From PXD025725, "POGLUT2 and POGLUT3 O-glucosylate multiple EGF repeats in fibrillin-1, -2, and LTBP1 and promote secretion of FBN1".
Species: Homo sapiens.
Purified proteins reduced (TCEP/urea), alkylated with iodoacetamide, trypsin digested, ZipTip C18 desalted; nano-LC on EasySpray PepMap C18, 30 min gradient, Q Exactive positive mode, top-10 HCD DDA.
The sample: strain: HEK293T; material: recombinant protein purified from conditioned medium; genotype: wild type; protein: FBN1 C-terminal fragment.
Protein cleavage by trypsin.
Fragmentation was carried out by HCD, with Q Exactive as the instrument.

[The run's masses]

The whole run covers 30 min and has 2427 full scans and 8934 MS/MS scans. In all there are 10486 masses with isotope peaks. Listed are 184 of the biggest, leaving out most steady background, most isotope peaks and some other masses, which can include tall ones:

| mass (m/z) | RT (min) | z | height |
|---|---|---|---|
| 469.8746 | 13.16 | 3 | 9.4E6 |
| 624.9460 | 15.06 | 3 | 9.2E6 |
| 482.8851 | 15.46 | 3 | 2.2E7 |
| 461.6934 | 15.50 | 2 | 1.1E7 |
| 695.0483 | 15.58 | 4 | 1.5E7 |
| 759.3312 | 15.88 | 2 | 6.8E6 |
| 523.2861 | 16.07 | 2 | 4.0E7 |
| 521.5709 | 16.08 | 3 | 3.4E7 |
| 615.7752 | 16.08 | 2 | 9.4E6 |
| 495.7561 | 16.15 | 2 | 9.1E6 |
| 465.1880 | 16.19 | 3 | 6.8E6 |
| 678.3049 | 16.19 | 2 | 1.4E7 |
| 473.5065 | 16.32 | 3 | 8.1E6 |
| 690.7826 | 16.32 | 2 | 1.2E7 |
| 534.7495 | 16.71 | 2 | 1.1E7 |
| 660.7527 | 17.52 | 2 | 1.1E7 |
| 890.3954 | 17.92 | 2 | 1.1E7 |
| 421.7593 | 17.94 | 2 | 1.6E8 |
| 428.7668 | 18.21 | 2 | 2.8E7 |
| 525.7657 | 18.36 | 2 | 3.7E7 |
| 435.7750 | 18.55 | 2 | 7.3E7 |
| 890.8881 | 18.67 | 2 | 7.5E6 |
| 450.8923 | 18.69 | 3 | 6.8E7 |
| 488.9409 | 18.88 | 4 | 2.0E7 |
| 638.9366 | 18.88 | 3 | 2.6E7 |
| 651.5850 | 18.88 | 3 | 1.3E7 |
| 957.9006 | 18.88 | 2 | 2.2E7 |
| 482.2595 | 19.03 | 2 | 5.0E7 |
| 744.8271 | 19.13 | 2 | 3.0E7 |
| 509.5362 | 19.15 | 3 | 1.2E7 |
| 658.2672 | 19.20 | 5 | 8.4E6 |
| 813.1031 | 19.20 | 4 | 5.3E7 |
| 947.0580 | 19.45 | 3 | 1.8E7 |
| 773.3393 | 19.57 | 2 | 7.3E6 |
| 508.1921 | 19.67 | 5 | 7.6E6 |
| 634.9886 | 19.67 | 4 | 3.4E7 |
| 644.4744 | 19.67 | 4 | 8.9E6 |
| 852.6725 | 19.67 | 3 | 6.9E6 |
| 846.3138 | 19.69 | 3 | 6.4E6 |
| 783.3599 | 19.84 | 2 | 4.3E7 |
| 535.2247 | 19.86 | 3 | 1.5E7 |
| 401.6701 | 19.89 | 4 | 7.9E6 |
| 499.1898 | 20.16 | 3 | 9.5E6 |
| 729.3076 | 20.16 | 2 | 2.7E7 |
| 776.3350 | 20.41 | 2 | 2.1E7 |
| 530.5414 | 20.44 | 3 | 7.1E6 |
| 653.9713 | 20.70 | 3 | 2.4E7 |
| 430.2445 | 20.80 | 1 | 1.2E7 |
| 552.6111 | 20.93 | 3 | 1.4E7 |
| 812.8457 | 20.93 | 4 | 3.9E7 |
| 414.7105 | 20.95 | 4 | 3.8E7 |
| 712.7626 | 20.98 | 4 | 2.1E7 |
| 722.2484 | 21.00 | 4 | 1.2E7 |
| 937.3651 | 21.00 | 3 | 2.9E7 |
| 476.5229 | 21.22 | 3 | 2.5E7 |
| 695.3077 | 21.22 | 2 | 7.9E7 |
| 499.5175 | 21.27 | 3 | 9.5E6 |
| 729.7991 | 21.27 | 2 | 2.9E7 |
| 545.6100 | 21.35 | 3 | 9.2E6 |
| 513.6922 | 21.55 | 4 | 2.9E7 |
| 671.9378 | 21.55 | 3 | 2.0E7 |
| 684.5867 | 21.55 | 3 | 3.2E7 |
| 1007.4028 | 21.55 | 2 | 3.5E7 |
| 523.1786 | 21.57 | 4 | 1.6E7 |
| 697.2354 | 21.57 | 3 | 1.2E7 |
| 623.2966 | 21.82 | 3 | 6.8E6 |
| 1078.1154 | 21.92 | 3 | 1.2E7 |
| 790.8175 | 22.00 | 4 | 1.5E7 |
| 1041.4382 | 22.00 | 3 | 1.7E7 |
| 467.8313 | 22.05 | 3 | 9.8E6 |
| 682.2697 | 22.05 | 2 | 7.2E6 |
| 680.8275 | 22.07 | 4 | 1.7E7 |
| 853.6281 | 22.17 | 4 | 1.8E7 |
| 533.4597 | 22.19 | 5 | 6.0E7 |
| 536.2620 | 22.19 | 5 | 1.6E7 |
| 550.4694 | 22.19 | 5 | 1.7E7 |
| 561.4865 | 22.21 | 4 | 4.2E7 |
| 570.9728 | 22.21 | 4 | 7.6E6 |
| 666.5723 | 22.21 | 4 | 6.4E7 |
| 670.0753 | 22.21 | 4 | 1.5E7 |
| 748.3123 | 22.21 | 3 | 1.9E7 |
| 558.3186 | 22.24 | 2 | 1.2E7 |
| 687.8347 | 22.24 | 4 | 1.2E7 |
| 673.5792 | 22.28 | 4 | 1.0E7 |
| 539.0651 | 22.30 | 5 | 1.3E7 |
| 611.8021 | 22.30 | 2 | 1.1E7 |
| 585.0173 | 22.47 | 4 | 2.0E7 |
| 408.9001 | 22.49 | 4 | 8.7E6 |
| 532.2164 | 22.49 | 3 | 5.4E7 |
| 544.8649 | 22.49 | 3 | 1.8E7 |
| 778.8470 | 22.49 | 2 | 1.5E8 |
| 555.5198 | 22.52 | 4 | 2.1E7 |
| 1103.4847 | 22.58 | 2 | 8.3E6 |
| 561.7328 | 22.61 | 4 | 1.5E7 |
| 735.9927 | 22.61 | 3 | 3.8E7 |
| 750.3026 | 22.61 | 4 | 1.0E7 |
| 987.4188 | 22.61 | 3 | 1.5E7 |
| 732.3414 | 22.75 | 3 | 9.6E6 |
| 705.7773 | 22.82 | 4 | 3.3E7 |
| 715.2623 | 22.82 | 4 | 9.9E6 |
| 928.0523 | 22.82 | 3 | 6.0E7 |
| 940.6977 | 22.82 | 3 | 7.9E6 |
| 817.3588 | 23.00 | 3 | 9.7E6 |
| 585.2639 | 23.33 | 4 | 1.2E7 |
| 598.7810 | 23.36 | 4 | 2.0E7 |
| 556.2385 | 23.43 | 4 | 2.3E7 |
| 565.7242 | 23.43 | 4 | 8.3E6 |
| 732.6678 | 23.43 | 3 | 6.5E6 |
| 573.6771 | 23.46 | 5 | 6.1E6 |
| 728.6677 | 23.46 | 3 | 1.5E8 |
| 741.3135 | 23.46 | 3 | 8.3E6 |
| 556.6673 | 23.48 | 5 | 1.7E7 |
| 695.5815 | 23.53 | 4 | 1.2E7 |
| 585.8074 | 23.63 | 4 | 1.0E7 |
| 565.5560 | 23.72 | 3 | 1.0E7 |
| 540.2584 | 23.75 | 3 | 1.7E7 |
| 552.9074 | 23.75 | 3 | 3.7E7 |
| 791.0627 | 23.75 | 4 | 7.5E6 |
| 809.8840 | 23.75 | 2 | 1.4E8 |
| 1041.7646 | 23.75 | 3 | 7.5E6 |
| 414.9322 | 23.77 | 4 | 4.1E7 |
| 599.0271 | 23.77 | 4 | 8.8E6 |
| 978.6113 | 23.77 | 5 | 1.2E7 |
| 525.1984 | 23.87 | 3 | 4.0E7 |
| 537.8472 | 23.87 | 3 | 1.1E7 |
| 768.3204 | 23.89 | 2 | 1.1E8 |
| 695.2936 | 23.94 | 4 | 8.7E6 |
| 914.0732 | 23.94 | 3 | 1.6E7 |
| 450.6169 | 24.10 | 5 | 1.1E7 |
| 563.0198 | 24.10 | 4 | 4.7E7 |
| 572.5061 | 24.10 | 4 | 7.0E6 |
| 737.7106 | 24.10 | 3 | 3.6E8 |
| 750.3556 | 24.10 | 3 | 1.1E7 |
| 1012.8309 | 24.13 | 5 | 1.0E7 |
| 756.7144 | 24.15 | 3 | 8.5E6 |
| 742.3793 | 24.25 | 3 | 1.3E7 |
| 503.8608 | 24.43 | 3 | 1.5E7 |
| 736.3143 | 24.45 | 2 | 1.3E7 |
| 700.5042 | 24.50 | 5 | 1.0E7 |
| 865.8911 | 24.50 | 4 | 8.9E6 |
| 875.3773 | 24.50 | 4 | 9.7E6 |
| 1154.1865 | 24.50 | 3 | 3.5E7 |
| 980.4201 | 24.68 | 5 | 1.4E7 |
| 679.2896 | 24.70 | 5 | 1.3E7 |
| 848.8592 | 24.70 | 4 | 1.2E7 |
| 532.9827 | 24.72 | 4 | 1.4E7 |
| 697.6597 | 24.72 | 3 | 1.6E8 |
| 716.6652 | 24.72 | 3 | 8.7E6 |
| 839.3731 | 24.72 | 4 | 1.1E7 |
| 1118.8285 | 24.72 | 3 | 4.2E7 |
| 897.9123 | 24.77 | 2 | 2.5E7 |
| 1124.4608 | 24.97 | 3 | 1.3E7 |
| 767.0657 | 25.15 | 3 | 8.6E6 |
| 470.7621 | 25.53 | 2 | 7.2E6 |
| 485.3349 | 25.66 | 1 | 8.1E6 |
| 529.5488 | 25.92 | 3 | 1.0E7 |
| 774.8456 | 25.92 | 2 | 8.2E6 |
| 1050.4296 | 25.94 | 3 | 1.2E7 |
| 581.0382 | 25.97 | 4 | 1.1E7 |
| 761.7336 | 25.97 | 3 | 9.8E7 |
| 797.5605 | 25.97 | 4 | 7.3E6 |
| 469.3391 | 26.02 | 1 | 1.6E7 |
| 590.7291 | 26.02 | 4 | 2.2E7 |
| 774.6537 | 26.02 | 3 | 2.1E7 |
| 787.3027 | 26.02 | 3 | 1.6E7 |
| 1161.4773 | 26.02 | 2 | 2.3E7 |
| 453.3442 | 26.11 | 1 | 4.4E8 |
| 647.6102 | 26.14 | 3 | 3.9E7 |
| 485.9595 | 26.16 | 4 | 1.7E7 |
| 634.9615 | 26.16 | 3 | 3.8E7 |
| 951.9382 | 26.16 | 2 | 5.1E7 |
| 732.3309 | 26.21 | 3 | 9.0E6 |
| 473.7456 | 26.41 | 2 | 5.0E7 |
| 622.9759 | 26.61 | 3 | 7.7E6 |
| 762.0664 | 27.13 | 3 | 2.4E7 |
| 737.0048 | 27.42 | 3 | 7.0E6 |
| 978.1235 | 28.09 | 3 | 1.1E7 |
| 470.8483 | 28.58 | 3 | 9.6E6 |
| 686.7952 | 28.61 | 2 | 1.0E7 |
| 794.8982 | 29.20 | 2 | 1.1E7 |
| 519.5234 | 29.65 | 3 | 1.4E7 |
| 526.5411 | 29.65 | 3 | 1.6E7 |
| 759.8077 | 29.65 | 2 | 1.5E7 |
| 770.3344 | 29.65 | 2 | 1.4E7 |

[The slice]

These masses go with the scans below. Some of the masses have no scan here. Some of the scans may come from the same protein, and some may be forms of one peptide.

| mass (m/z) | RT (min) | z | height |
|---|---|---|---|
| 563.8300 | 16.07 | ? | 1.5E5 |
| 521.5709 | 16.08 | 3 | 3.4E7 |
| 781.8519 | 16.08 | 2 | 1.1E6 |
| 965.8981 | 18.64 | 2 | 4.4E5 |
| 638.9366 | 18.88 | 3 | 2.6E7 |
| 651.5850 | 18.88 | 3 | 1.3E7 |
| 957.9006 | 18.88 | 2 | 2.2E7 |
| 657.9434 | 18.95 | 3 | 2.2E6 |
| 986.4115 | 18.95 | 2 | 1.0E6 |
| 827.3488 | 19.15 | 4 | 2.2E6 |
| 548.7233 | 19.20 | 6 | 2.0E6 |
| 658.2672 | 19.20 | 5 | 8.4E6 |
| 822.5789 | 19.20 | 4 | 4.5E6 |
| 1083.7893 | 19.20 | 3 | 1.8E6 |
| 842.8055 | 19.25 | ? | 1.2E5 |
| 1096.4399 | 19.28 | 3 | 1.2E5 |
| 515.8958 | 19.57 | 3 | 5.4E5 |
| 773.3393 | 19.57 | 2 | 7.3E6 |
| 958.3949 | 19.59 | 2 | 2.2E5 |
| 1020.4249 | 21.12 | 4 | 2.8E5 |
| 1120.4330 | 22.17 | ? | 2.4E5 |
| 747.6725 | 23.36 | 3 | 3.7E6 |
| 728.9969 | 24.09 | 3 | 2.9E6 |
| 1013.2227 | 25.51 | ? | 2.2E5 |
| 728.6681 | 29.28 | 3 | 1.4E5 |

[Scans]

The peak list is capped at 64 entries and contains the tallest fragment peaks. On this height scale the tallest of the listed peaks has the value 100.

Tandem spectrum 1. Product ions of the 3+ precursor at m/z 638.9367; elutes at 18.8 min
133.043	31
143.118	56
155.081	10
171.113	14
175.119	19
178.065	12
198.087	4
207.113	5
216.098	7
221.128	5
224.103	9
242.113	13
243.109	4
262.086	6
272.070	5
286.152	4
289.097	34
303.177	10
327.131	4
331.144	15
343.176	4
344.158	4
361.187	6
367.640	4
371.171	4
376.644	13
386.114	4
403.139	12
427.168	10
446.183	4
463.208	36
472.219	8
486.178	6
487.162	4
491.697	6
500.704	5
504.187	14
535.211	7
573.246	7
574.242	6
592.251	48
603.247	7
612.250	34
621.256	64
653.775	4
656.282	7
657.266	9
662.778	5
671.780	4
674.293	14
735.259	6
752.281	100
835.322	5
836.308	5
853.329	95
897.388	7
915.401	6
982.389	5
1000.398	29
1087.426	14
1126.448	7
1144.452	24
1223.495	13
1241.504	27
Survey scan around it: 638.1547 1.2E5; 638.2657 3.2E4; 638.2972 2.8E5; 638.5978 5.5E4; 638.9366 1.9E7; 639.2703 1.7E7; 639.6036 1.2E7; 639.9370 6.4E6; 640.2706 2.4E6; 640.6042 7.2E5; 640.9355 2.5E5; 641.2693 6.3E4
Possible sequences:
- GIC(cam)QNTPGSFTC(cam)EC(cam)QR (almost certain)
Source protein: Fibrillin-1 (FBN1, P35555)
Peak labels: immonium C(cam) (133.043), a2 (143.118), int PG (155.081), b2 (171.113), y1 (175.119), int NT-H2O (198.087), int NT (216.098), int PGS-H2O (224.103), int PGS (242.113), int QN (243.109), int TC(cam) (262.086), y2-NH3 (286.152), int C(cam)Q (289.097), y2 (303.177), b3 (331.144), int QNT (344.158), y5-H2O++ (367.640), y5++ (376.644), int C(cam)QN (403.139), y6++ (427.168), y3-NH3 (446.183), y3 (463.208), y7-H2O++ (491.697), y7++ (500.704), int C(cam)QNT (504.187), y8-H2O++ (535.211), b5 (573.246), y4-H2O (574.242), y4 (592.251), y10-H2O++ (612.250), y10++ (621.256), b6-H2O (656.282), b6-NH3 (657.266), y11-H2O++ (662.778), y11++ (671.780), b6 (674.293), y5-NH3 (735.259), y5 (752.281), y6-H2O (835.322), y6-NH3 (836.308), y6 (853.329), b9-H2O (897.388), b9 (915.401), y7-H2O (982.389), y7 (1000.398), y8 (1087.426), y9-H2O (1126.448), y9 (1144.452), y10-H2O (1223.495), y10 (1241.504)

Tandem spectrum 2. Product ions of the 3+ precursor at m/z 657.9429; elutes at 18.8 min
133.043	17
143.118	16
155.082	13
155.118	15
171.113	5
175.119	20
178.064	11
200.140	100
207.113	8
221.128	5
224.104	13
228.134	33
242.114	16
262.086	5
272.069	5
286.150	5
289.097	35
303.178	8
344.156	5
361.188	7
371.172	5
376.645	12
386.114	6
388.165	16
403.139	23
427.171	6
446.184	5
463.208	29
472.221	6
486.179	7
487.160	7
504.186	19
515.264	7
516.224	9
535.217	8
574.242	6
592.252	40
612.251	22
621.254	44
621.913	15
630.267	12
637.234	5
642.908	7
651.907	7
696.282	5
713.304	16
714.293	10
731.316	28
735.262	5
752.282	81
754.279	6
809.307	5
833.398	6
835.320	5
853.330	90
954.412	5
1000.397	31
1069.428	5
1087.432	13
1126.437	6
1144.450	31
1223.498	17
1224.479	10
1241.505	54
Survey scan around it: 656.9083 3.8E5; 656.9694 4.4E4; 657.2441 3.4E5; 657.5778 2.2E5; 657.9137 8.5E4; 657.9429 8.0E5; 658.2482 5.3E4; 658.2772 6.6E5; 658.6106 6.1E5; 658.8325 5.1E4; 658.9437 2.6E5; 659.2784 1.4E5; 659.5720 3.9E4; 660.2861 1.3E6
Against scan 1, this peptide measures about 57.02 Da heavier. Shared peaks include scan 1's y5++, y6, y6++, y7, y8, y9, y10 and y10++. Moved by the same mass: scan 1's b2 to 228.134, b3 to 388.165, b5 to 630.267, b6 to 731.316.
Possible sequences:
- (cam)-GIC(cam)QNTPGSFTC(cam)EC(cam)QR (more likely than not)
Source protein: Fibrillin-1 (FBN1, P35555), if the peptide is right
Peak labels: immonium C(cam) (133.043), int PG (155.082), y1 (175.119), a2 (200.140), int PGS-H2O (224.104), b2 (228.134), int PGS (242.114), int TC(cam) (262.086), y2-NH3 (286.150), int C(cam)Q (289.097), y2 (303.178), int QNT (344.156), y5++ (376.645), b3 (388.165), int C(cam)QN (403.139), y6++ (427.171), y3-NH3 (446.184), y3 (463.208), int C(cam)QNT (504.186), b4 (516.224), y8-H2O++ (535.217), y4-H2O (574.242), y4 (592.252), b5-H2O (612.251), y10++ (621.254), b5 (630.267), b6-H2O (713.304), b6-NH3 (714.293), b6 (731.316), y5-NH3 (735.262), y5 (752.282), y6-H2O (835.320), y6 (853.330), b9-H2O (954.412), y7 (1000.397), y8-H2O (1069.428), y8 (1087.432), y9-H2O (1126.437), y9 (1144.450), y10-H2O (1223.498), y10-NH3 (1224.479), y10 (1241.505)

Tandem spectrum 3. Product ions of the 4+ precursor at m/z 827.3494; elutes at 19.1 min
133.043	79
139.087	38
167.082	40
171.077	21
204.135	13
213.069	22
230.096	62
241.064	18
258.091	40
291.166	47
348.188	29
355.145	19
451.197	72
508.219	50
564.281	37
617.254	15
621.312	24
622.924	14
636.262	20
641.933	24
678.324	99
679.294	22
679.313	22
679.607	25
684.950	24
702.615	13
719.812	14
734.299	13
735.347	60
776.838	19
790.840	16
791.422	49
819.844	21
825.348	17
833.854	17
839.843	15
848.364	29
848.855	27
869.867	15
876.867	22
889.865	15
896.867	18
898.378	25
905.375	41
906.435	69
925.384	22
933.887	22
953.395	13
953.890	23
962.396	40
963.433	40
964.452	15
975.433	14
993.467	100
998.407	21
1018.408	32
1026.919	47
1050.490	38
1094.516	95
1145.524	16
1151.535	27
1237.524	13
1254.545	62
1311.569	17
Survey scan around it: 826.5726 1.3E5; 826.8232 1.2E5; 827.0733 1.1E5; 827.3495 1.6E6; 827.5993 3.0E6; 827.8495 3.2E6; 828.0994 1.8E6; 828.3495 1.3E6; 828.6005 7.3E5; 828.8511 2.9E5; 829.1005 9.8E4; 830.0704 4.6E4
Possible sequences:
- C(cam)PPGFTQHH(cam)TSC(cam)IDNNEC(cam)TSDINLC(cam)GSK (about even)
- C(cam)PPGFTQH(cam)HTSC(cam)IDNNEC(cam)TSDINLC(cam)GSK (less likely)
Source protein: Fibrillin-1 (FBN1, P35555), if the peptide is right
Peak labels (first sequence): a1 (133.043), a2 (230.096), b2 (258.091), y3 (291.166), b3 (355.145), y4 (451.197), y5 (564.281), b16+++ (641.933), y6 (678.324), b17+++ (684.950), b12++ (734.299), b13++ (790.840), b14-NH3++ (839.843), b15-NH3++ (896.867), b15++ (905.375), y8 (906.435), b16-H2O++ (953.395), b16-NH3++ (953.890), b16++ (962.396), y9 (993.467), b17-NH3++ (1018.408), b17++ (1026.919), y10 (1094.516), y11-NH3 (1237.524), y11 (1254.545)

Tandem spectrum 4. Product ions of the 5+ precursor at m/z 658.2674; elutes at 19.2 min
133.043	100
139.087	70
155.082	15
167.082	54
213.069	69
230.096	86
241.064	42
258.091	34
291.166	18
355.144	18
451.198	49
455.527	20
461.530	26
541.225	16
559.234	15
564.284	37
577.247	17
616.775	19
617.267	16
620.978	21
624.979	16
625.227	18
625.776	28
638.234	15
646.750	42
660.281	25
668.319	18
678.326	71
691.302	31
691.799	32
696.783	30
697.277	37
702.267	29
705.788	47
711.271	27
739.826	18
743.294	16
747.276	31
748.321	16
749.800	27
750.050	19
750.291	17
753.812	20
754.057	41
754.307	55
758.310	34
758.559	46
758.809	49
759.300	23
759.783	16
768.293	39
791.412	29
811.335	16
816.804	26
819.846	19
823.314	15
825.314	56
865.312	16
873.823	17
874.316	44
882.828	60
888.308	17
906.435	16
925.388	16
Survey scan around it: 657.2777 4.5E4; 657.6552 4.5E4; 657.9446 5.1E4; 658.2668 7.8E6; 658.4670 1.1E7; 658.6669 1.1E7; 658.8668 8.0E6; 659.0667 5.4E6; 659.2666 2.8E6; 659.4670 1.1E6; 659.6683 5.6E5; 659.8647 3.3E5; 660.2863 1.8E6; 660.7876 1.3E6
Possible sequences:
- C(cam)PPGFTQHHTSC(cam)IDNNEC(cam)TSDINLC(cam)GSK, carrying a potassium ion in place of a proton (+37.956 Da) at an undetermined site (highly likely)
Source protein: Fibrillin-1 (FBN1, P35555)
Peak labels: a1 (133.043), int PG (155.082), a2 (230.096), b2 (258.091), y3 (291.166), b3 (355.144), y4 (451.198), b5-H2O (541.225), b5 (559.234), y5 (564.284), b11-H2O++ (616.775), b11-NH3++ (617.267), b11++ (625.776), b6 (660.281), int PGFTQH (668.319), y6 (678.326), b12-H2O++ (696.783), b12-NH3++ (697.277), y12-H2O++ (702.267), b12++ (705.788), y12++ (711.271), b13-NH3++ (753.812), y13-H2O++ (759.300), y13-NH3++ (759.783), y13++ (768.293), y7 (791.412), b14-NH3++ (811.335), y14-NH3++ (816.804), b14++ (819.846), y14++ (825.314), y15-H2O++ (873.823), y15-NH3++ (874.316), y15++ (882.828), y8 (906.435), b8 (925.388)

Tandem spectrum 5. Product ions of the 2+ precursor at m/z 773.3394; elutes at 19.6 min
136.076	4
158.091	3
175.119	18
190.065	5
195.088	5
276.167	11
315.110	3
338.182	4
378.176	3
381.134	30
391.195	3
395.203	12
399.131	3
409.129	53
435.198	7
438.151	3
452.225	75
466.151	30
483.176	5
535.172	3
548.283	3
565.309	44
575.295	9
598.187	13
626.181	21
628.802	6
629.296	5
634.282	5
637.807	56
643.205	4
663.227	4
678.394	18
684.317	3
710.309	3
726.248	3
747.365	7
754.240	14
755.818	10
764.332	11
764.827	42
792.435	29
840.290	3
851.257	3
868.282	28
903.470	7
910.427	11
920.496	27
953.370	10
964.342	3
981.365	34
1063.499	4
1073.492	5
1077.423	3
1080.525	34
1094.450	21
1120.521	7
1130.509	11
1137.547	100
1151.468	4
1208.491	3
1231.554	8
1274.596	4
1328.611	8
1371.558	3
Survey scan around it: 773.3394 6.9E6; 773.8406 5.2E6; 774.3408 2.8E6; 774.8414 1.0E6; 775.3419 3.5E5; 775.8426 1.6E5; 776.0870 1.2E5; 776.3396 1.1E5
Possible sequences:
- C(cam)Q(-nh3)HGC(cam)QNIIGGYR (about even)
- C(cam)Q(-nh3)HGC(cam)QNILGGYR (about even)
Source protein: Fibrillin-1 (FBN1, P35555) (or a close relative)
Peak labels (first sequence): immonium Y (136.076), y1-NH3 (158.091), y1 (175.119), int HG (195.088), y2 (338.182), y3-NH3 (378.176), a3 (381.134), int IGGY (391.195), y3 (395.203), b3 (409.129), y4-NH3 (435.198), y4 (452.225), b4 (466.151), int HGC(cam)Q (483.176), y5-NH3 (548.283), y5 (565.309), a5 (598.187), b5 (626.181), y11-NH3++ (629.296), y11++ (637.807), y6 (678.394), a6 (726.248), b6 (754.240), p-H2O++ (764.332), p-NH3++ (764.827), y7 (792.435), a7 (840.290), b7-NH3 (851.257), b7 (868.282), y8-NH3 (903.470), y8 (920.496), a8 (953.370), b8-NH3 (964.342), b8 (981.365), y9-NH3 (1063.499), b9-NH3 (1077.423), y9 (1080.525), b9 (1094.450), y10-NH3 (1120.521), y10 (1137.547), b10 (1151.468), b11 (1208.491), y11 (1274.596), b12 (1371.558)

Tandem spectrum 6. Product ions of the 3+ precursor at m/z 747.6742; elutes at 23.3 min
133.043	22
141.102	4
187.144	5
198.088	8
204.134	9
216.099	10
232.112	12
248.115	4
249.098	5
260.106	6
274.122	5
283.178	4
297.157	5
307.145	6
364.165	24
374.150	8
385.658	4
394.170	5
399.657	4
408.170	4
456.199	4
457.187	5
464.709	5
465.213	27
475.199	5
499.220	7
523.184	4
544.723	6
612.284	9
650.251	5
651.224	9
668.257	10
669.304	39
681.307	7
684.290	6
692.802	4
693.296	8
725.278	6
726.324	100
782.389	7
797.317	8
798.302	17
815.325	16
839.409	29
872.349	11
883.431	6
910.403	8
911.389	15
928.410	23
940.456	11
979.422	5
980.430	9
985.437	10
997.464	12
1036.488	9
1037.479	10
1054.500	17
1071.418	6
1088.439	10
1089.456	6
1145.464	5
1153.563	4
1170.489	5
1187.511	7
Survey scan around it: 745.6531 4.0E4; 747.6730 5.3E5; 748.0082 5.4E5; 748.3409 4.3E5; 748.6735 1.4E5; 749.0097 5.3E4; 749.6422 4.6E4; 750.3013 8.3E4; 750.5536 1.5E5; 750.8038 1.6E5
Possible sequences: unknown

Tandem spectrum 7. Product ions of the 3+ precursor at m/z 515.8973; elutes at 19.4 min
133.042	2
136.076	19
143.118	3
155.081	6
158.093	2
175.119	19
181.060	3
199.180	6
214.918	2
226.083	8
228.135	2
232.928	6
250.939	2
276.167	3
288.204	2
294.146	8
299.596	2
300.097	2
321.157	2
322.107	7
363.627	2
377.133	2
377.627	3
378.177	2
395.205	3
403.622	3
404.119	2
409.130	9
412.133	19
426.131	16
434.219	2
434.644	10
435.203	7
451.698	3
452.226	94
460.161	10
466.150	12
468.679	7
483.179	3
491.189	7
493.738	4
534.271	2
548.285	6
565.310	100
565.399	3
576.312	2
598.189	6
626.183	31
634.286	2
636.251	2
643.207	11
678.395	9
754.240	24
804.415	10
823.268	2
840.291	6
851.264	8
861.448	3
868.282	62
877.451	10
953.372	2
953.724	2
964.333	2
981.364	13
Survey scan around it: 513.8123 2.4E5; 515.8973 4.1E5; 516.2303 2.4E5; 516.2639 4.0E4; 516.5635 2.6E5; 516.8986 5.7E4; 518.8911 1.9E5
Possible sequences: unassigned

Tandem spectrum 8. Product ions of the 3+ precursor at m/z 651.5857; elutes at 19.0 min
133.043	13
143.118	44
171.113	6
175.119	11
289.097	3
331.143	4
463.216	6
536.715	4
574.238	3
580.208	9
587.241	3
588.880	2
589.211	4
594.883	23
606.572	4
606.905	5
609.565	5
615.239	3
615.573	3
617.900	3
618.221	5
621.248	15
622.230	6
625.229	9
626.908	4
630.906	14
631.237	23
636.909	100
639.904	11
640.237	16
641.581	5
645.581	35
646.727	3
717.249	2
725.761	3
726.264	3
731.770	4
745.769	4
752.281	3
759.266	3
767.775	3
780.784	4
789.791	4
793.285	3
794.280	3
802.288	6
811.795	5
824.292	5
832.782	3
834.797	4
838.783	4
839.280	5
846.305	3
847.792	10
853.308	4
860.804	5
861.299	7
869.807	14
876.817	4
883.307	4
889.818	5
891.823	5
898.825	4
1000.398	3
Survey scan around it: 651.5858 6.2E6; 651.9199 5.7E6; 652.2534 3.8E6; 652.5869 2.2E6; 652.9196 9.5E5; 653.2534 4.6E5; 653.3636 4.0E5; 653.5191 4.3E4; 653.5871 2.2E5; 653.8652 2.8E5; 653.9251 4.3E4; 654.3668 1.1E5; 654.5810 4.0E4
Possible sequences: unidentified

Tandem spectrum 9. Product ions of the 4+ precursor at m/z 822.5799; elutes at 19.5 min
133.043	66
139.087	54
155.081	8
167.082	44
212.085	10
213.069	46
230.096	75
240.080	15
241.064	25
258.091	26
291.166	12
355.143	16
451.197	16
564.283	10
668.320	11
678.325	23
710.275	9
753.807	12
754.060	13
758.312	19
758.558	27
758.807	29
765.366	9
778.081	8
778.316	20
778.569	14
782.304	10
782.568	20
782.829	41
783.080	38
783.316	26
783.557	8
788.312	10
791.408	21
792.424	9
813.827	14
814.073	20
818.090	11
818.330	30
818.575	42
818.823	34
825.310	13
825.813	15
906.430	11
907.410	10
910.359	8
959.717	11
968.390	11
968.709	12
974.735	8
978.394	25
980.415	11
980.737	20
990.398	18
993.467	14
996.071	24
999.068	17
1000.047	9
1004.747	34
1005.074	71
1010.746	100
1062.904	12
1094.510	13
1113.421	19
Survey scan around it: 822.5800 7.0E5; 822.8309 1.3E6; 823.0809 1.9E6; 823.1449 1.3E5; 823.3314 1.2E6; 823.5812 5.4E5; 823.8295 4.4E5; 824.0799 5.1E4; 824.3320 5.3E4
The same neutral mass as scan 4, at another charge and at about the same time. A modification may sit on another residue here, which would move the fragments between the two sites. Recurring here: that scan's b3, y3, y4, y5, y6, y7, y8 and y14++.
Possible sequences:
- C(cam)PPGFTQHHTSC(cam)IDNNEC(cam)TSDINLC(cam)GSK, carrying a calcium ion in place of two protons (+37.947 Da) at an undetermined site (highly likely)
Source protein: Fibrillin-1 (FBN1, P35555)
Peak labels: a1 (133.043), a2 (230.096), b2-H2O (240.080), b2 (258.091), y3 (291.166), b3 (355.143), y4 (451.197), y5 (564.283), y6 (678.325), b13-NH3++ (753.807), y26++++ (758.312), y26++++ iso1 (758.558), y26++++ iso2 (758.807), y27++++ (782.568), y20+++ (788.312), y7 (791.408), p-H2O++++ (818.090), p-NH3++++ (818.330), p-NH3++++ iso1 (818.575), p-NH3++++ iso2 (818.823), y14++ (825.310), y14++ iso1 (825.813), y8 (906.430), y23+++ (910.359), y25+++ (978.394), y9 (993.467), y26+++ (1010.746), y18++ (1062.904), y10 (1094.510), y19++ (1113.421)

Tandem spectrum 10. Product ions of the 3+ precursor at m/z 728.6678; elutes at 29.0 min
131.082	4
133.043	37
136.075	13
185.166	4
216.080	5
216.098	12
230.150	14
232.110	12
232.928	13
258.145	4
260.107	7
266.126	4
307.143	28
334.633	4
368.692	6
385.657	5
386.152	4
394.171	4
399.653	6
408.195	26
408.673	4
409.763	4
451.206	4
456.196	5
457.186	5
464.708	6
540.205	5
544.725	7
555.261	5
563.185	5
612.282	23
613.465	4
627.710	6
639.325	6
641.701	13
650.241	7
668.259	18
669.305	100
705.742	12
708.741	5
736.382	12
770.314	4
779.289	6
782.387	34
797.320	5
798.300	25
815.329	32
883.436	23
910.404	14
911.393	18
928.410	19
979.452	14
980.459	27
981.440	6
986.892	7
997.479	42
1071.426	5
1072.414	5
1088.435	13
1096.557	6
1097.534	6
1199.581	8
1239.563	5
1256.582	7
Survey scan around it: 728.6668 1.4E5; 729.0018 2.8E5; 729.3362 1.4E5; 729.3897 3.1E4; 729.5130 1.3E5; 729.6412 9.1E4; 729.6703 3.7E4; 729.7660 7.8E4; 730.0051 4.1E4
Possible sequences:
- QHNC(cam)QFLC(cam)VNTIGGFTC(cam)K (about even)
- QHNC(cam)QFLC(cam)VNTLGGFTC(cam)K (about even)
Source protein: Fibrillin-1 (FBN1, P35555) (or a close relative)
Peak labels (first sequence): immonium C(cam) (133.043), int NT (216.098), int C(cam)V-CO (232.110), int C(cam)V (260.107), b2 (266.126), y2 (307.143), b5++ (334.633), b6-NH3++ (399.653), y3 (408.195), b7-NH3++ (456.196), b7++ (464.708), b4 (540.205), b8++ (544.725), y4 (555.261), y5 (612.282), b5-H2O (650.241), b5 (668.259), y6 (669.305), y7 (782.387), b6-H2O (797.320), b6-NH3 (798.300), b6 (815.329), y8 (883.436), b7-H2O (910.404), b7-NH3 (911.393), b7 (928.410), y9-NH3 (980.459), y9 (997.479), b8-NH3 (1071.426), b8 (1088.435), y10 (1096.557), y11-NH3 (1239.563), y11 (1256.582)

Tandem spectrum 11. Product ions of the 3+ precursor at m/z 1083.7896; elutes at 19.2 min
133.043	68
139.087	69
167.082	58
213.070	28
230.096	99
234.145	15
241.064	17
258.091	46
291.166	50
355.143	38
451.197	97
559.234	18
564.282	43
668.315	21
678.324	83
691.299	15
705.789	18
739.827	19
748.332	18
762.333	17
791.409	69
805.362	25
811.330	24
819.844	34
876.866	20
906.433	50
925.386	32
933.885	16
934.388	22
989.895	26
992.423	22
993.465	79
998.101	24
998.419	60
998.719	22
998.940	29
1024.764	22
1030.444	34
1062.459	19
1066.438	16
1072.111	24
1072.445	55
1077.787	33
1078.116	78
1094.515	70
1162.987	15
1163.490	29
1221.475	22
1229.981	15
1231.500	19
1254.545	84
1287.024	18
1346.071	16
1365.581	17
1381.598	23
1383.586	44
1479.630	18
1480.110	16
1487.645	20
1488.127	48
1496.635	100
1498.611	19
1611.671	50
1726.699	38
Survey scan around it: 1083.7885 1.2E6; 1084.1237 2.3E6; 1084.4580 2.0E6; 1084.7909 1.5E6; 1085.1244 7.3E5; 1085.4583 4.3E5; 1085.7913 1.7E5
Compared with scan 9, the neutral mass is about 37.94 Da lighter. Shared peaks include that scan's y3, y4, y5, y6, y7, y8, y9 and y10.
Possible sequences:
- C(cam)PPGFTQHHTSC(cam)IDNNEC(cam)TSDINLC(cam)GSK (almost certain)
Source protein: Fibrillin-1 (FBN1, P35555)
Peak labels: a1 (133.043), a2 (230.096), y2 (234.145), b2 (258.091), y3 (291.166), b3 (355.143), y4 (451.197), b5 (559.234), y5 (564.282), int PGFTQH (668.315), y6 (678.324), b12++ (705.789), b13++ (762.333), y7 (791.409), b14-NH3++ (811.330), b14++ (819.844), b15++ (876.866), y8 (906.433), b16++ (933.885), b16++ iso1 (934.388), b17-NH3++ (989.895), y9 (993.465), y27+++ (1030.444), b9 (1062.459), p-H2O+++ (1077.787), p-NH3+++ (1078.116), y10 (1094.515), y20++ (1162.987), y20++ iso1 (1163.490), b21-NH3++ (1221.475), b21++ (1229.981), y21++ (1231.500), y11 (1254.545), y22-NH3++ (1287.024), y23++ (1346.071), y12-H2O (1365.581), y12 (1383.586), y13-H2O (1479.630), b25++ (1480.110), y26-NH3++ (1488.127), y26++ (1496.635), y14 (1611.671), y15 (1726.699)

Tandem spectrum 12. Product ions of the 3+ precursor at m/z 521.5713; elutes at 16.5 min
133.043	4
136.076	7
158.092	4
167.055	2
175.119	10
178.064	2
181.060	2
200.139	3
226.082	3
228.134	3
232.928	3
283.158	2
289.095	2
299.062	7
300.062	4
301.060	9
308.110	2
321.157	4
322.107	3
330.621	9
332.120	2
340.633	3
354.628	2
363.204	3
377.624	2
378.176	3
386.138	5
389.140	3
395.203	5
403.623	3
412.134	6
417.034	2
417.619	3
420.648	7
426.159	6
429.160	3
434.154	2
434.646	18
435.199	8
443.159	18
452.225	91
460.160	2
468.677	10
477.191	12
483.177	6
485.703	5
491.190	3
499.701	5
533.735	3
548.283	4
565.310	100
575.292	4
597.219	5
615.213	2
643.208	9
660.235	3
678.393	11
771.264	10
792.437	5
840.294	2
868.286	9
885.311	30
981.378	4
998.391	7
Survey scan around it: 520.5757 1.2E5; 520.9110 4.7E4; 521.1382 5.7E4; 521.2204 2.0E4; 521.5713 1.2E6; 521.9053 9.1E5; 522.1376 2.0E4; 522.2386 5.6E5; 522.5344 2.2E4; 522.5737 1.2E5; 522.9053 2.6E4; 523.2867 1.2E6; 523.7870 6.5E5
Possible sequences:
- C(cam)QHGC(cam)QNIIGGYR (about even)
- C(cam)QHGC(cam)QNILGGYR (about even)
Source protein: Fibrillin-1 (FBN1, P35555) (or a close relative)
Peak labels (first sequence): a1 (133.043), immonium Y (136.076), y1-NH3 (158.092), y1 (175.119), int NI-CO (200.139), int NI (228.134), y5++ (283.158), b2 (289.095), y2-NH3 (321.157), b5++ (322.107), b6-NH3++ (377.624), y3-NH3 (378.176), b6++ (386.138), y3 (395.203), b3 (426.159), b7-H2O++ (434.154), b7-NH3++ (434.646), y4-NH3 (435.199), b7++ (443.159), y4 (452.225), int GC(cam)QN (460.160), b4 (483.177), b8-NH3++ (491.190), b8++ (499.701), y5-NH3 (548.283), y5 (565.310), a5 (615.213), b5 (643.208), y6 (678.393), b6 (771.264), y7 (792.437), b7-NH3 (868.286), b7 (885.311), b8 (998.391)

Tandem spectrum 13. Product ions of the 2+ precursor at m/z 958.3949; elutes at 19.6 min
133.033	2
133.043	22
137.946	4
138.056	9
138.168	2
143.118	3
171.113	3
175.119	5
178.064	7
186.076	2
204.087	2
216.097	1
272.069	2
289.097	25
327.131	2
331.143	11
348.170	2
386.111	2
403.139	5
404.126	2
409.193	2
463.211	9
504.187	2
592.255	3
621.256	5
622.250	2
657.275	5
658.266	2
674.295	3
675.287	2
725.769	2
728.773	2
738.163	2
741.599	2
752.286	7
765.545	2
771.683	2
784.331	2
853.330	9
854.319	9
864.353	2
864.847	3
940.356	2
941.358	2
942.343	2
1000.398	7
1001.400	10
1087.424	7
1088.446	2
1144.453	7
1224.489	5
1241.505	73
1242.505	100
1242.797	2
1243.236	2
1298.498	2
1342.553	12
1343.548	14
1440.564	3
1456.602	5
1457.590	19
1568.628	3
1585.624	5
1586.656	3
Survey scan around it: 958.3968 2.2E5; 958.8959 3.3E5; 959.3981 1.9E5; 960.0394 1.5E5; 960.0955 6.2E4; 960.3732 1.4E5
Compared with scan 1, the neutral mass is about 0.99 Da heavier. The peaks in common include scan 1's y4, y5, y6, y7, y8, y9, y10 and y10++.
Possible sequences:
- GIC(cam)QN(deam)TPGSFTC(cam)EC(cam)QR (highly likely)
Source protein: Fibrillin-1 (FBN1, P35555)
Peak labels: immonium C(cam) (133.043), a2 (143.118), b2 (171.113), y1 (175.119), int C(cam)Q (289.097), b3 (331.143), int C(cam)QN(deam) (404.126), y3 (463.211), y4 (592.255), y10++ (621.256), y5 (752.286), y6 (853.330), y7 (1000.398), y8 (1087.424), y9 (1144.453), y10-NH3 (1224.489), y10 (1241.505), y10 iso1 (1242.505), y11 (1342.553), y11 iso1 (1343.548), y12-NH3 (1440.564), y12 (1457.590), y13 (1585.624)

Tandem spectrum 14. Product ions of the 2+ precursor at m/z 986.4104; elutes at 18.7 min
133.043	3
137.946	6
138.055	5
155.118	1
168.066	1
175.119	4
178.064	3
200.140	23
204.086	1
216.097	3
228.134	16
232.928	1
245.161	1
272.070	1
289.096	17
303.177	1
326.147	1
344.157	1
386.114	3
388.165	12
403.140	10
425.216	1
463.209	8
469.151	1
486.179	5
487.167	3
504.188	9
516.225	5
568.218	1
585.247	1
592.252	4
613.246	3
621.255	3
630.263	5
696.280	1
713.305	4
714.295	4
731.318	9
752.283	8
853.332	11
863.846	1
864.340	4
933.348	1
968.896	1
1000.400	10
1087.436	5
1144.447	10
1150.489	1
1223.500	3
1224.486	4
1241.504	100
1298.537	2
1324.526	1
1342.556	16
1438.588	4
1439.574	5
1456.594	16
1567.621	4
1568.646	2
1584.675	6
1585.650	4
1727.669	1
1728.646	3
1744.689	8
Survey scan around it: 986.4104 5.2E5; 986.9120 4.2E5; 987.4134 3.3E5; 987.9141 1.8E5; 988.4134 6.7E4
Relative to scan 1, the neutral mass is about 57.02 Da heavier. Recurring here: scan 1's y4, y5, y6, y7, y8, y9, y10 and y10++. Moved by the same mass: scan 1's b2 to 228.134, b3 to 388.165, b5 to 630.263, b6 to 731.318.
Possible sequences:
- (cam)-GIC(cam)QNTPGSFTC(cam)EC(cam)QR (about even)
Source protein: Fibrillin-1 (FBN1, P35555), if the peptide is right
Peak labels: immonium C(cam) (133.043), y1 (175.119), a2 (200.140), int NT (216.097), b2 (228.134), int C(cam)Q (289.096), y2 (303.177), int QNT-H2O (326.147), int QNT (344.157), b3 (388.165), int C(cam)QN (403.140), y3 (463.209), int C(cam)QNT (504.188), b4 (516.225), y4 (592.252), b5-NH3 (613.246), y10++ (621.255), b5 (630.263), b6-H2O (713.305), b6-NH3 (714.295), b6 (731.318), y5 (752.283), y6 (853.332), y14-H2O++ (863.846), y14-NH3++ (864.340), y7 (1000.400), y8 (1087.436), y9 (1144.447), y10-H2O (1223.500), y10-NH3 (1224.486), y10 (1241.504), y11 (1342.556), y12-H2O (1438.588), y12-NH3 (1439.574), y12 (1456.594), y13-NH3 (1567.621), y14-NH3 (1727.669), y14 (1744.689)

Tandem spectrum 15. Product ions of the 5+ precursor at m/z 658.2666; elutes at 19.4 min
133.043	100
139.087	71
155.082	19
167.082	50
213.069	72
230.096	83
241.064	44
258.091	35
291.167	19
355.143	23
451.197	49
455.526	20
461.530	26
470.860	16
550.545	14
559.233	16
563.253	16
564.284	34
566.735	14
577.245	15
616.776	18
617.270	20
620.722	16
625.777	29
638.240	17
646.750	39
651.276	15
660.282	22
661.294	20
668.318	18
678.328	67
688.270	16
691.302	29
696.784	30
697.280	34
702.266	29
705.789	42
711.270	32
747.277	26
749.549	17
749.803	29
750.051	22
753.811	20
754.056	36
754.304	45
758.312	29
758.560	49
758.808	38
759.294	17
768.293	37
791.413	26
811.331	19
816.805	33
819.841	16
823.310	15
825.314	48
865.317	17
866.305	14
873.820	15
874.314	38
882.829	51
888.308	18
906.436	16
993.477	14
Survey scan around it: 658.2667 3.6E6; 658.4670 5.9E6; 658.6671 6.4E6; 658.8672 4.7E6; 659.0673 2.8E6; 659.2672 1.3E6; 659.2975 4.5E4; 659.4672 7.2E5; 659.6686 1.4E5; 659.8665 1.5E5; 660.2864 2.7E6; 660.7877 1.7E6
The same neutral mass and time as scan 9, whose y4, y5, y6, y7, y8, y9, y14++ and y26++++ are here too. So this is probably the same peptide, though this scan can't settle it alone.
Possible sequences: none found

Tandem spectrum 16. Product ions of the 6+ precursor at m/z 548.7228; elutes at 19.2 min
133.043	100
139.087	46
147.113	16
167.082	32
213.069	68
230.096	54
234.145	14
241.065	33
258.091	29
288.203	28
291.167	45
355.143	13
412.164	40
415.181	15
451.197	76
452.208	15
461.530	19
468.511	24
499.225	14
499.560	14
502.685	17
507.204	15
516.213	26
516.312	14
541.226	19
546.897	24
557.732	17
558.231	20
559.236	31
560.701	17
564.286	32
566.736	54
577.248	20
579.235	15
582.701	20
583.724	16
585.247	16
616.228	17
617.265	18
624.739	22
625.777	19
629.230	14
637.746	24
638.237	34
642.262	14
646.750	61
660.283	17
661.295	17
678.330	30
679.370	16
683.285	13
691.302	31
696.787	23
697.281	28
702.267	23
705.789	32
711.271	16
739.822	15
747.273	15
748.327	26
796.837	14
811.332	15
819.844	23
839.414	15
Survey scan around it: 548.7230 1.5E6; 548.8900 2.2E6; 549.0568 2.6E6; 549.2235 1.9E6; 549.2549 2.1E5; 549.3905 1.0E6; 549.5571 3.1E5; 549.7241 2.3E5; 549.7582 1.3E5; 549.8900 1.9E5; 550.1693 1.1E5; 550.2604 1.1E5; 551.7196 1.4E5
Same neutral mass as scan 9, at another charge and at about the same time. A modification may sit on another residue here, which would move the fragments between the two sites. Recurring here: that scan's b2, b3, y3, y4, y5 and y6.
Possible sequences:
- C(cam)PPGFTQHHTSC(cam)IDNNEC(cam)TSDINLC(cam)GSK + a calcium ion in place of two protons (+37.947 Da) (site open) (highly likely)
Source protein: Fibrillin-1 (FBN1, P35555)
Peak labels: a1 (133.043), y1 (147.113), a2 (230.096), y2 (234.145), b2 (258.091), y3 (291.167), b3 (355.143), b4 (412.164), y4 (451.197), y9-H2O++ (507.204), y9++ (516.213), b5-H2O (541.226), b14+++ (546.897), y10-H2O++ (557.732), y10-H2O++ iso1 (558.231), b5 (559.236), y5 (564.286), y10++ (566.736), b11-NH3++ (617.265), b11++ (625.777), y11-H2O++ (637.746), y11-NH3++ (638.237), y11++ (646.750), b6 (660.283), y6-NH3 (661.295), y6 (678.330), b12-H2O++ (696.787), b12-NH3++ (697.281), y12-H2O++ (702.267), b12++ (705.789), y12++ (711.271), b14-NH3++ (811.332), b14++ (819.844)

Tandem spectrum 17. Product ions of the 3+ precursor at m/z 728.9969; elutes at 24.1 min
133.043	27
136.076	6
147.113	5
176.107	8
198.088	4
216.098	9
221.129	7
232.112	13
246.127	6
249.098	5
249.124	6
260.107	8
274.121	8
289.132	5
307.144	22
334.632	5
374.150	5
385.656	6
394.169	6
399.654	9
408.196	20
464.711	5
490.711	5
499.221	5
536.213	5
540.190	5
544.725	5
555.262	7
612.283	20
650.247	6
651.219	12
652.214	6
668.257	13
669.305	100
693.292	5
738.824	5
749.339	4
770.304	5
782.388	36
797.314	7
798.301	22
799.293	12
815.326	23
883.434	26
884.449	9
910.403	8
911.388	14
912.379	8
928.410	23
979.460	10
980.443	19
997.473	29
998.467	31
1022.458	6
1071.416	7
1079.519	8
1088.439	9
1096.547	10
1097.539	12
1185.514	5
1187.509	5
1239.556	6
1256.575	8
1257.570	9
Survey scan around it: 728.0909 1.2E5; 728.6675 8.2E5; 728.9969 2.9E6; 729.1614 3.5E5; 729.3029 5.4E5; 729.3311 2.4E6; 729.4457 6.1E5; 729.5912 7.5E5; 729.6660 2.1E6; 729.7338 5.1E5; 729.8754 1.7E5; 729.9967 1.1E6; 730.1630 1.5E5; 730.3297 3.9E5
Possible sequences:
- QHNC(cam)QFLC(cam)VNTIGGFTC(cam)K as its M+1 isotope (more likely than not)
- QHNC(cam)QFLC(cam)VN(deam)TIGGFTC(cam)K (less likely)
- QHNC(cam)QFLC(cam)VN(deam)TLGGFTC(cam)K (less likely)
Source protein: Fibrillin-1 (FBN1, P35555) (or a close relative)
Peak labels (first sequence): immonium C(cam) (133.043), y1 (147.113), int NT-H2O (198.088), int NT (216.098), int FT-CO (221.129), int C(cam)V-CO (232.112), int LC(cam)-CO (246.127), b2-NH3 (249.098), int FT (249.124), int C(cam)V (260.107), int LC(cam) (274.121), y2-H2O (289.132), y2 (307.144), b5++ (334.632), int C(cam)VN (374.150), b6-NH3++ (399.654), y3 (408.196), b7++ (464.711), b8-NH3++ (536.213), b8++ (544.725), y4 (555.262), y5 (612.283), b5-H2O (650.247), b5 (668.257), y6 (669.305), b11-NH3++ (693.292), b12-H2O++ (749.339), y7 (782.388), b6-H2O (797.314), b6-NH3 (798.301), b6 (815.326), y8 (883.434), b7-H2O (910.403), b7-NH3 (911.388), b7 (928.410), y9-H2O (979.460), y9-NH3 (980.443), y9 (997.473), b8-NH3 (1071.416), y10-NH3 (1079.519), b8 (1088.439), y10 (1096.547), b9 (1187.509), y11-NH3 (1239.556), y11 (1256.575), y11 iso1 (1257.570)

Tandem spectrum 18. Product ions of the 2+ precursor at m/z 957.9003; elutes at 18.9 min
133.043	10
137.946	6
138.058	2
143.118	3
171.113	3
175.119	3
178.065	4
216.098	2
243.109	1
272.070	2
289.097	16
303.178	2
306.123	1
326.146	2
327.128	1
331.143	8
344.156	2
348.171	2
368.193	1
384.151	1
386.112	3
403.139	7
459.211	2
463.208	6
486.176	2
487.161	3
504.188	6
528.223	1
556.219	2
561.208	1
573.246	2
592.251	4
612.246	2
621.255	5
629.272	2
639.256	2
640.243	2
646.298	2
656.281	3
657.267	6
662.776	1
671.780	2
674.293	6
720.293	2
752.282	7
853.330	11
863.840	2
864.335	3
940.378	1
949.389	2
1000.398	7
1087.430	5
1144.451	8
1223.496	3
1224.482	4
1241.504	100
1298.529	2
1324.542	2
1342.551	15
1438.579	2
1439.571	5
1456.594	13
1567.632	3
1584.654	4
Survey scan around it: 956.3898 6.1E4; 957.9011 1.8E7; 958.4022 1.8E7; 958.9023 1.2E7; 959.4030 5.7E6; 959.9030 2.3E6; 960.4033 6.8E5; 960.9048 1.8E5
Same neutral mass as scan 1, in a different charge state and at about the same time. The peaks in common include that scan's y5, y6, y7, y8, y9, y10, y10++ and y11++.
Possible sequences:
- GIC(cam)QNTPGSFTC(cam)EC(cam)QR (almost certain)
Source protein: Fibrillin-1 (FBN1, P35555)
Peak labels: immonium C(cam) (133.043), a2 (143.118), b2 (171.113), y1 (175.119), int NT (216.098), int QN (243.109), int C(cam)Q (289.097), y2 (303.178), int QNT-H2O (326.146), b3 (331.143), int QNT (344.156), int C(cam)QN (403.139), y3 (463.208), int C(cam)QNT (504.188), b5-NH3 (556.219), b5 (573.246), y4 (592.251), y10-H2O++ (612.246), y10++ (621.255), a6 (646.298), b6-H2O (656.281), b6-NH3 (657.267), y11-H2O++ (662.776), y11++ (671.780), b6 (674.293), y12-NH3++ (720.293), y5 (752.282), y6 (853.330), y14-H2O++ (863.840), y14-NH3++ (864.335), p-NH3++ (949.389), y7 (1000.398), y8 (1087.430), y9 (1144.451), y10-H2O (1223.496), y10-NH3 (1224.482), y10 (1241.504), y11-H2O (1324.542), y11 (1342.551), y12-H2O (1438.579), y12-NH3 (1439.571), y12 (1456.594), y13-NH3 (1567.632), y13 (1584.654)

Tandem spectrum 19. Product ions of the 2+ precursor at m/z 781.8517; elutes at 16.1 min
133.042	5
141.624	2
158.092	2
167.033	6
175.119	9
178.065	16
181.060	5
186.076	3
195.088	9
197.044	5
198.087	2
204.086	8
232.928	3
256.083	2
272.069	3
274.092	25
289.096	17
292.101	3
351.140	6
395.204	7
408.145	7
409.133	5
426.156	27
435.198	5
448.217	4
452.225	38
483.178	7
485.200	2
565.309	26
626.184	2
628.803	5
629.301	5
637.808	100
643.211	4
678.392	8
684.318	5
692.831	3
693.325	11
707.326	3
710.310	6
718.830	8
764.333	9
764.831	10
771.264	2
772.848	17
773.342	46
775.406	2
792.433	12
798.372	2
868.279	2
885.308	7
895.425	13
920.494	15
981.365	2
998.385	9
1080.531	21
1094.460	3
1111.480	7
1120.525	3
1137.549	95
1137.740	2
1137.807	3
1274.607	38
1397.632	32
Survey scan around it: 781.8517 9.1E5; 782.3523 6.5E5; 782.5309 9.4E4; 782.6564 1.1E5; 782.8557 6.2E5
Possible sequences:
- C(cam)QHGC(cam)QNIIGGYR (about even)
- C(cam)QHGC(cam)QNILGGYR (about even)
Source protein: Fibrillin-1 (FBN1, P35555) (or a close relative)
Peak labels (first sequence): a1 (133.042), y1-NH3 (158.092), y1 (175.119), int HG (195.088), b2-NH3 (272.069), b2 (289.096), y3 (395.204), b3-H2O (408.145), b3-NH3 (409.133), b3 (426.156), y4-NH3 (435.198), y4 (452.225), b4 (483.178), y5 (565.309), b5-NH3 (626.184), y11++ (637.808), b5 (643.211), y6 (678.392), y12-NH3++ (693.325), b6 (771.264), p-H2O++ (772.848), p-NH3++ (773.342), y7-NH3 (775.406), y7 (792.433), b7-NH3 (868.279), b7 (885.308), y8 (920.494), b8-NH3 (981.365), b8 (998.385), y9 (1080.531), b9-NH3 (1094.460), b9 (1111.480), y10-NH3 (1120.525), y10 (1137.549), y11 (1274.607)

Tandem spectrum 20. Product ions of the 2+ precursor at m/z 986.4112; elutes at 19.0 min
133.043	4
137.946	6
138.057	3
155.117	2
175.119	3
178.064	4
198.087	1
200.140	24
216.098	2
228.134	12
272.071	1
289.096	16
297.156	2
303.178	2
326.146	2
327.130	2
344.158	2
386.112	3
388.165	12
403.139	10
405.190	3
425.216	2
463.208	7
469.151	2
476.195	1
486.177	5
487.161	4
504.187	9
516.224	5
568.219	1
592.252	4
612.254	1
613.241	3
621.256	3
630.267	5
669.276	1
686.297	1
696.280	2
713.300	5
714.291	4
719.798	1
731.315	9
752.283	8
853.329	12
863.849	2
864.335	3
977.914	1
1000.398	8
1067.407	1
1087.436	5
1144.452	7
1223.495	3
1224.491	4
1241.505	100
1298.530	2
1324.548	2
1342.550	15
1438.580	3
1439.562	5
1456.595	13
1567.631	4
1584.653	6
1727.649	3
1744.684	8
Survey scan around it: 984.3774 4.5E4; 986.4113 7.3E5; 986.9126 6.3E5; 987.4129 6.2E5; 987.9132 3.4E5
Against scan 1, this peptide measures about 57.02 Da heavier. Shared peaks include that scan's y4, y5, y6, y7, y8, y9, y10 and y10++. Moved by the same mass: scan 1's b2 to 228.134, b3 to 388.165, b5 to 630.267, b6 to 731.315.
Possible sequences:
- (cam)-GIC(cam)QNTPGSFTC(cam)EC(cam)QR (about even)
Source protein: Fibrillin-1 (FBN1, P35555), if the peptide is right
Peak labels: immonium C(cam) (133.043), y1 (175.119), int NT-H2O (198.087), a2 (200.140), int NT (216.098), b2 (228.134), int C(cam)Q (289.096), y2 (303.178), int QNT-H2O (326.146), int QNT (344.158), b3 (388.165), int C(cam)QN (403.139), y3 (463.208), int C(cam)QNT (504.187), b4 (516.224), y4 (592.252), b5-H2O (612.254), b5-NH3 (613.241), y10++ (621.256), b5 (630.267), b6-H2O (713.300), b6-NH3 (714.291), y12-H2O++ (719.798), b6 (731.315), y5 (752.283), y6 (853.329), y14-H2O++ (863.849), y14-NH3++ (864.335), y7 (1000.398), y8 (1087.436), y9 (1144.452), y10-H2O (1223.495), y10-H2O iso1 (1224.491), y10 (1241.505), y11-H2O (1324.548), y11 (1342.550), y12-H2O (1438.580), y12-NH3 (1439.562), y12 (1456.595), y13-NH3 (1567.631), y13 (1584.653), y14-NH3 (1727.649), y14 (1744.684)

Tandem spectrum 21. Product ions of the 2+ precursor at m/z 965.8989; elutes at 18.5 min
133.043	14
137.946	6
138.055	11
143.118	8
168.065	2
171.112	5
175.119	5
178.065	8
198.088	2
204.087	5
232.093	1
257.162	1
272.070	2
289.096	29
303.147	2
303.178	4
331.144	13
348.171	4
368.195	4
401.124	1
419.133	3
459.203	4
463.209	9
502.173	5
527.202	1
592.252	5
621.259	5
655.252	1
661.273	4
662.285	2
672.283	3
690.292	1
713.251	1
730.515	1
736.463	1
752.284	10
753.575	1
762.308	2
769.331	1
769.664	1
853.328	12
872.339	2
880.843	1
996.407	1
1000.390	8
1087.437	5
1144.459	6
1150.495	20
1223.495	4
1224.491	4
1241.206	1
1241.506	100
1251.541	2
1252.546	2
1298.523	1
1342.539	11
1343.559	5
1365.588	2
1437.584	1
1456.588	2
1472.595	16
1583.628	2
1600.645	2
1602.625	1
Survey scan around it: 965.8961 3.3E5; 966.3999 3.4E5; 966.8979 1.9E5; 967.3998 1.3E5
Possible sequences: no confident match

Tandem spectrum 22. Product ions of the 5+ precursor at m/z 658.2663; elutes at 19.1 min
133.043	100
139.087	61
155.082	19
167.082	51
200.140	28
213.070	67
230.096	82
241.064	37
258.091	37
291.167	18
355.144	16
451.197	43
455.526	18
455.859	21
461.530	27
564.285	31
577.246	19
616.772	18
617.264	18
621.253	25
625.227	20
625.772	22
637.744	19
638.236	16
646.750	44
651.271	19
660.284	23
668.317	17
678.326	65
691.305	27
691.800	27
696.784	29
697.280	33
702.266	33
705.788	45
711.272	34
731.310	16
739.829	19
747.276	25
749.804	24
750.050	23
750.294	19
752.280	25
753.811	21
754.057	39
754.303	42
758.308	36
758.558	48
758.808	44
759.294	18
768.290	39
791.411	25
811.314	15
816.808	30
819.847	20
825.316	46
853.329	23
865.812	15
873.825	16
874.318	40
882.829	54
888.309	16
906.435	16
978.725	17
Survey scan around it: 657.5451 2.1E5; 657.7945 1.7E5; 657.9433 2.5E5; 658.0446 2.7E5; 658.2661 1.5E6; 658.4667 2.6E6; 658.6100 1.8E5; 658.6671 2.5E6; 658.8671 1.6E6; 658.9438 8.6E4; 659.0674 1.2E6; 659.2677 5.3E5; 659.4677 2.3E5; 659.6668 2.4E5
The same neutral mass as scan 16, in a different charge state and at about the same time. Recurring here: that scan's b12++, b14++, y3, y4, y5, y6, y11++ and y12++.
Possible sequences:
- C(cam)PPGFTQHHTSC(cam)IDNNEC(cam)TSDINLC(cam)GSK with a calcium ion in place of two protons (+37.947 Da) (unlocalised) (highly likely)
Source protein: Fibrillin-1 (FBN1, P35555)
Peak labels: a1 (133.043), int PG (155.082), a2 (230.096), b2 (258.091), y3 (291.167), b3 (355.144), y4 (451.197), y5 (564.285), b11-H2O++ (616.772), b11-NH3++ (617.264), b11++ (625.772), y11-H2O++ (637.744), y11-NH3++ (638.236), y11++ (646.750), b6 (660.284), int PGFTQH (668.317), y6 (678.326), b12-H2O++ (696.784), b12-NH3++ (697.280), y12-H2O++ (702.266), b12++ (705.788), y12++ (711.272), b13-NH3++ (753.811), y13-H2O++ (759.294), y13++ (768.290), y7 (791.411), y14-NH3++ (816.808), b14++ (819.847), y14++ (825.316), y15-H2O++ (873.825), y15-NH3++ (874.318), y15++ (882.829)

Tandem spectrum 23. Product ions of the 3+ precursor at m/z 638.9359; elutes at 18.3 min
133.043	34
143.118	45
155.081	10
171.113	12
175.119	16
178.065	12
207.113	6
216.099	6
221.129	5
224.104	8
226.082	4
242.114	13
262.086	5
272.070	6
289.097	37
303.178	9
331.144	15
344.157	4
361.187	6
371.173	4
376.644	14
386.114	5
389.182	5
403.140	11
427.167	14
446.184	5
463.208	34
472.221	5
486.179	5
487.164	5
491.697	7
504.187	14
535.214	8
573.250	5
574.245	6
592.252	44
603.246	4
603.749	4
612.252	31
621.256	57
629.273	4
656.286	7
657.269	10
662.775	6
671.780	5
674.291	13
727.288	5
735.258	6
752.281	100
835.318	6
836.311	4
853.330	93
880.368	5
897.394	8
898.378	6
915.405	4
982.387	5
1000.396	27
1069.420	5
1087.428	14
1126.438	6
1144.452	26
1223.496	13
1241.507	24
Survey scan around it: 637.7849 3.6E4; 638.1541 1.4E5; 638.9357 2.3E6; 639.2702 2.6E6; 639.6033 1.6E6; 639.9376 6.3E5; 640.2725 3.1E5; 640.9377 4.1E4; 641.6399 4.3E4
The same neutral mass as scan 18, in a different charge state. Recurring here: scan 18's y5, y6, y7, y8, y9, y10, y10++ and y11++.
Possible sequences:
- GIC(cam)QNTPGSFTC(cam)EC(cam)QR (almost certain)
Source protein: Fibrillin-1 (FBN1, P35555)
Peak labels: immonium C(cam) (133.043), a2 (143.118), int PG (155.081), b2 (171.113), y1 (175.119), int NT (216.099), int PGS-H2O (224.104), int PGS (242.114), int TC(cam) (262.086), int C(cam)Q (289.097), y2 (303.178), b3 (331.144), int QNT (344.157), y5++ (376.644), int PGSF (389.182), int C(cam)QN (403.140), y6++ (427.167), y3-NH3 (446.184), y3 (463.208), y7-H2O++ (491.697), int C(cam)QNT (504.187), y8-H2O++ (535.214), b5 (573.250), y4-H2O (574.245), y4 (592.252), y10-H2O++ (612.252), y10++ (621.256), b6-H2O (656.286), b6-NH3 (657.269), y11-H2O++ (662.775), y11++ (671.780), b6 (674.291), y5-NH3 (735.258), y5 (752.281), y6-H2O (835.318), y6-NH3 (836.311), y6 (853.330), b9-H2O (897.394), b9-NH3 (898.378), b9 (915.405), y7-H2O (982.387), y7 (1000.396), y8-H2O (1069.420), y8 (1087.428), y9-H2O (1126.438), y9 (1144.452), y10-H2O (1223.496), y10 (1241.507)

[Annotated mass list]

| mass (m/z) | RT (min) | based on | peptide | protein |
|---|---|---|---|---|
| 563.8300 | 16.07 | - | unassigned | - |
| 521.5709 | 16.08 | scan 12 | C(cam)QHGC(cam)QNIIGGYR (I or L uncertain) | FBN1 (or a close relative) |
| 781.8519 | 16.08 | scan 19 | C(cam)QHGC(cam)QNIIGGYR (I or L uncertain) | FBN1 (or a close relative) |
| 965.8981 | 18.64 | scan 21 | unassigned | - |
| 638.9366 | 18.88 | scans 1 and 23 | GIC(cam)QNTPGSFTC(cam)EC(cam)QR | FBN1 |
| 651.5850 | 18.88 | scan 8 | unassigned | - |
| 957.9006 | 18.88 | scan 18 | GIC(cam)QNTPGSFTC(cam)EC(cam)QR | FBN1 |
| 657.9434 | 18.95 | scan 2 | (cam)-GIC(cam)QNTPGSFTC(cam)EC(cam)QR (uncertain) | FBN1, if the peptide is right |
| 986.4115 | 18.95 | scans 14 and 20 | (cam)-GIC(cam)QNTPGSFTC(cam)EC(cam)QR (uncertain) | FBN1, if the peptide is right |
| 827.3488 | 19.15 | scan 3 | C(cam)PPGFTQHH(cam)TSC(cam)IDNNEC(cam)TSDINLC(cam)GSK (only a guess) | FBN1, if the peptide is right |
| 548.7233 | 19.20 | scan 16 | C(cam)PPGFTQHHTSC(cam)IDNNEC(cam)TSDINLC(cam)GSK plus a calcium ion in place of two protons (+37.947 Da), site not determined | FBN1 |
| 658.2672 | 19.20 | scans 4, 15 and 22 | C(cam)PPGFTQHHTSC(cam)IDNNEC(cam)TSDINLC(cam)GSK, carrying a calcium ion in place of two protons (+37.947 Da) at an undetermined site | FBN1 |
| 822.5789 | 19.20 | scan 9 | C(cam)PPGFTQHHTSC(cam)IDNNEC(cam)TSDINLC(cam)GSK plus a calcium ion in place of two protons (+37.947 Da), site not determined | FBN1 |
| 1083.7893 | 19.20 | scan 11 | C(cam)PPGFTQHHTSC(cam)IDNNEC(cam)TSDINLC(cam)GSK | FBN1 |
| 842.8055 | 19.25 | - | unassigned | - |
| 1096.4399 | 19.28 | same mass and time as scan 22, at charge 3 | C(cam)PPGFTQHHTSC(cam)IDNNEC(cam)TSDINLC(cam)GSK plus a calcium ion in place of two protons (+37.947 Da), site not determined | FBN1 |
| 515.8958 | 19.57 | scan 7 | unassigned | - |
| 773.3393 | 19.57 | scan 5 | C(cam)Q(-nh3)HGC(cam)QNIIGGYR (I or L uncertain) | FBN1 (or a close relative) |
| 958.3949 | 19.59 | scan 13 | GIC(cam)QN(deam)TPGSFTC(cam)EC(cam)QR | FBN1 |
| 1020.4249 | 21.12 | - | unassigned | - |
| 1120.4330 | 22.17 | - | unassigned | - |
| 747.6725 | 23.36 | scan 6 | unassigned | - |
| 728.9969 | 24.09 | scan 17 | QHNC(cam)QFLC(cam)VNTIGGFTC(cam)K as its M+1 isotope (I or L uncertain) | FBN1 (or a close relative) |
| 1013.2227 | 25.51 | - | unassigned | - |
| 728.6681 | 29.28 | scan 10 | QHNC(cam)QFLC(cam)VNTIGGFTC(cam)K (I or L uncertain) | FBN1 (or a close relative) |

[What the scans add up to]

- Scans 1, 4, 5, 9, 10, 11, 12, 13, 16, 17, 18, 19, 22 and 23: 4 peptides of Fibrillin-1 (FBN1, P35555). These scans cover residues 2493-2554 and 2577-2589 of its 2871 residues. 2 of the peptides could also come from a close relative. Scans 2, 3, 14 and 20 may belong here too.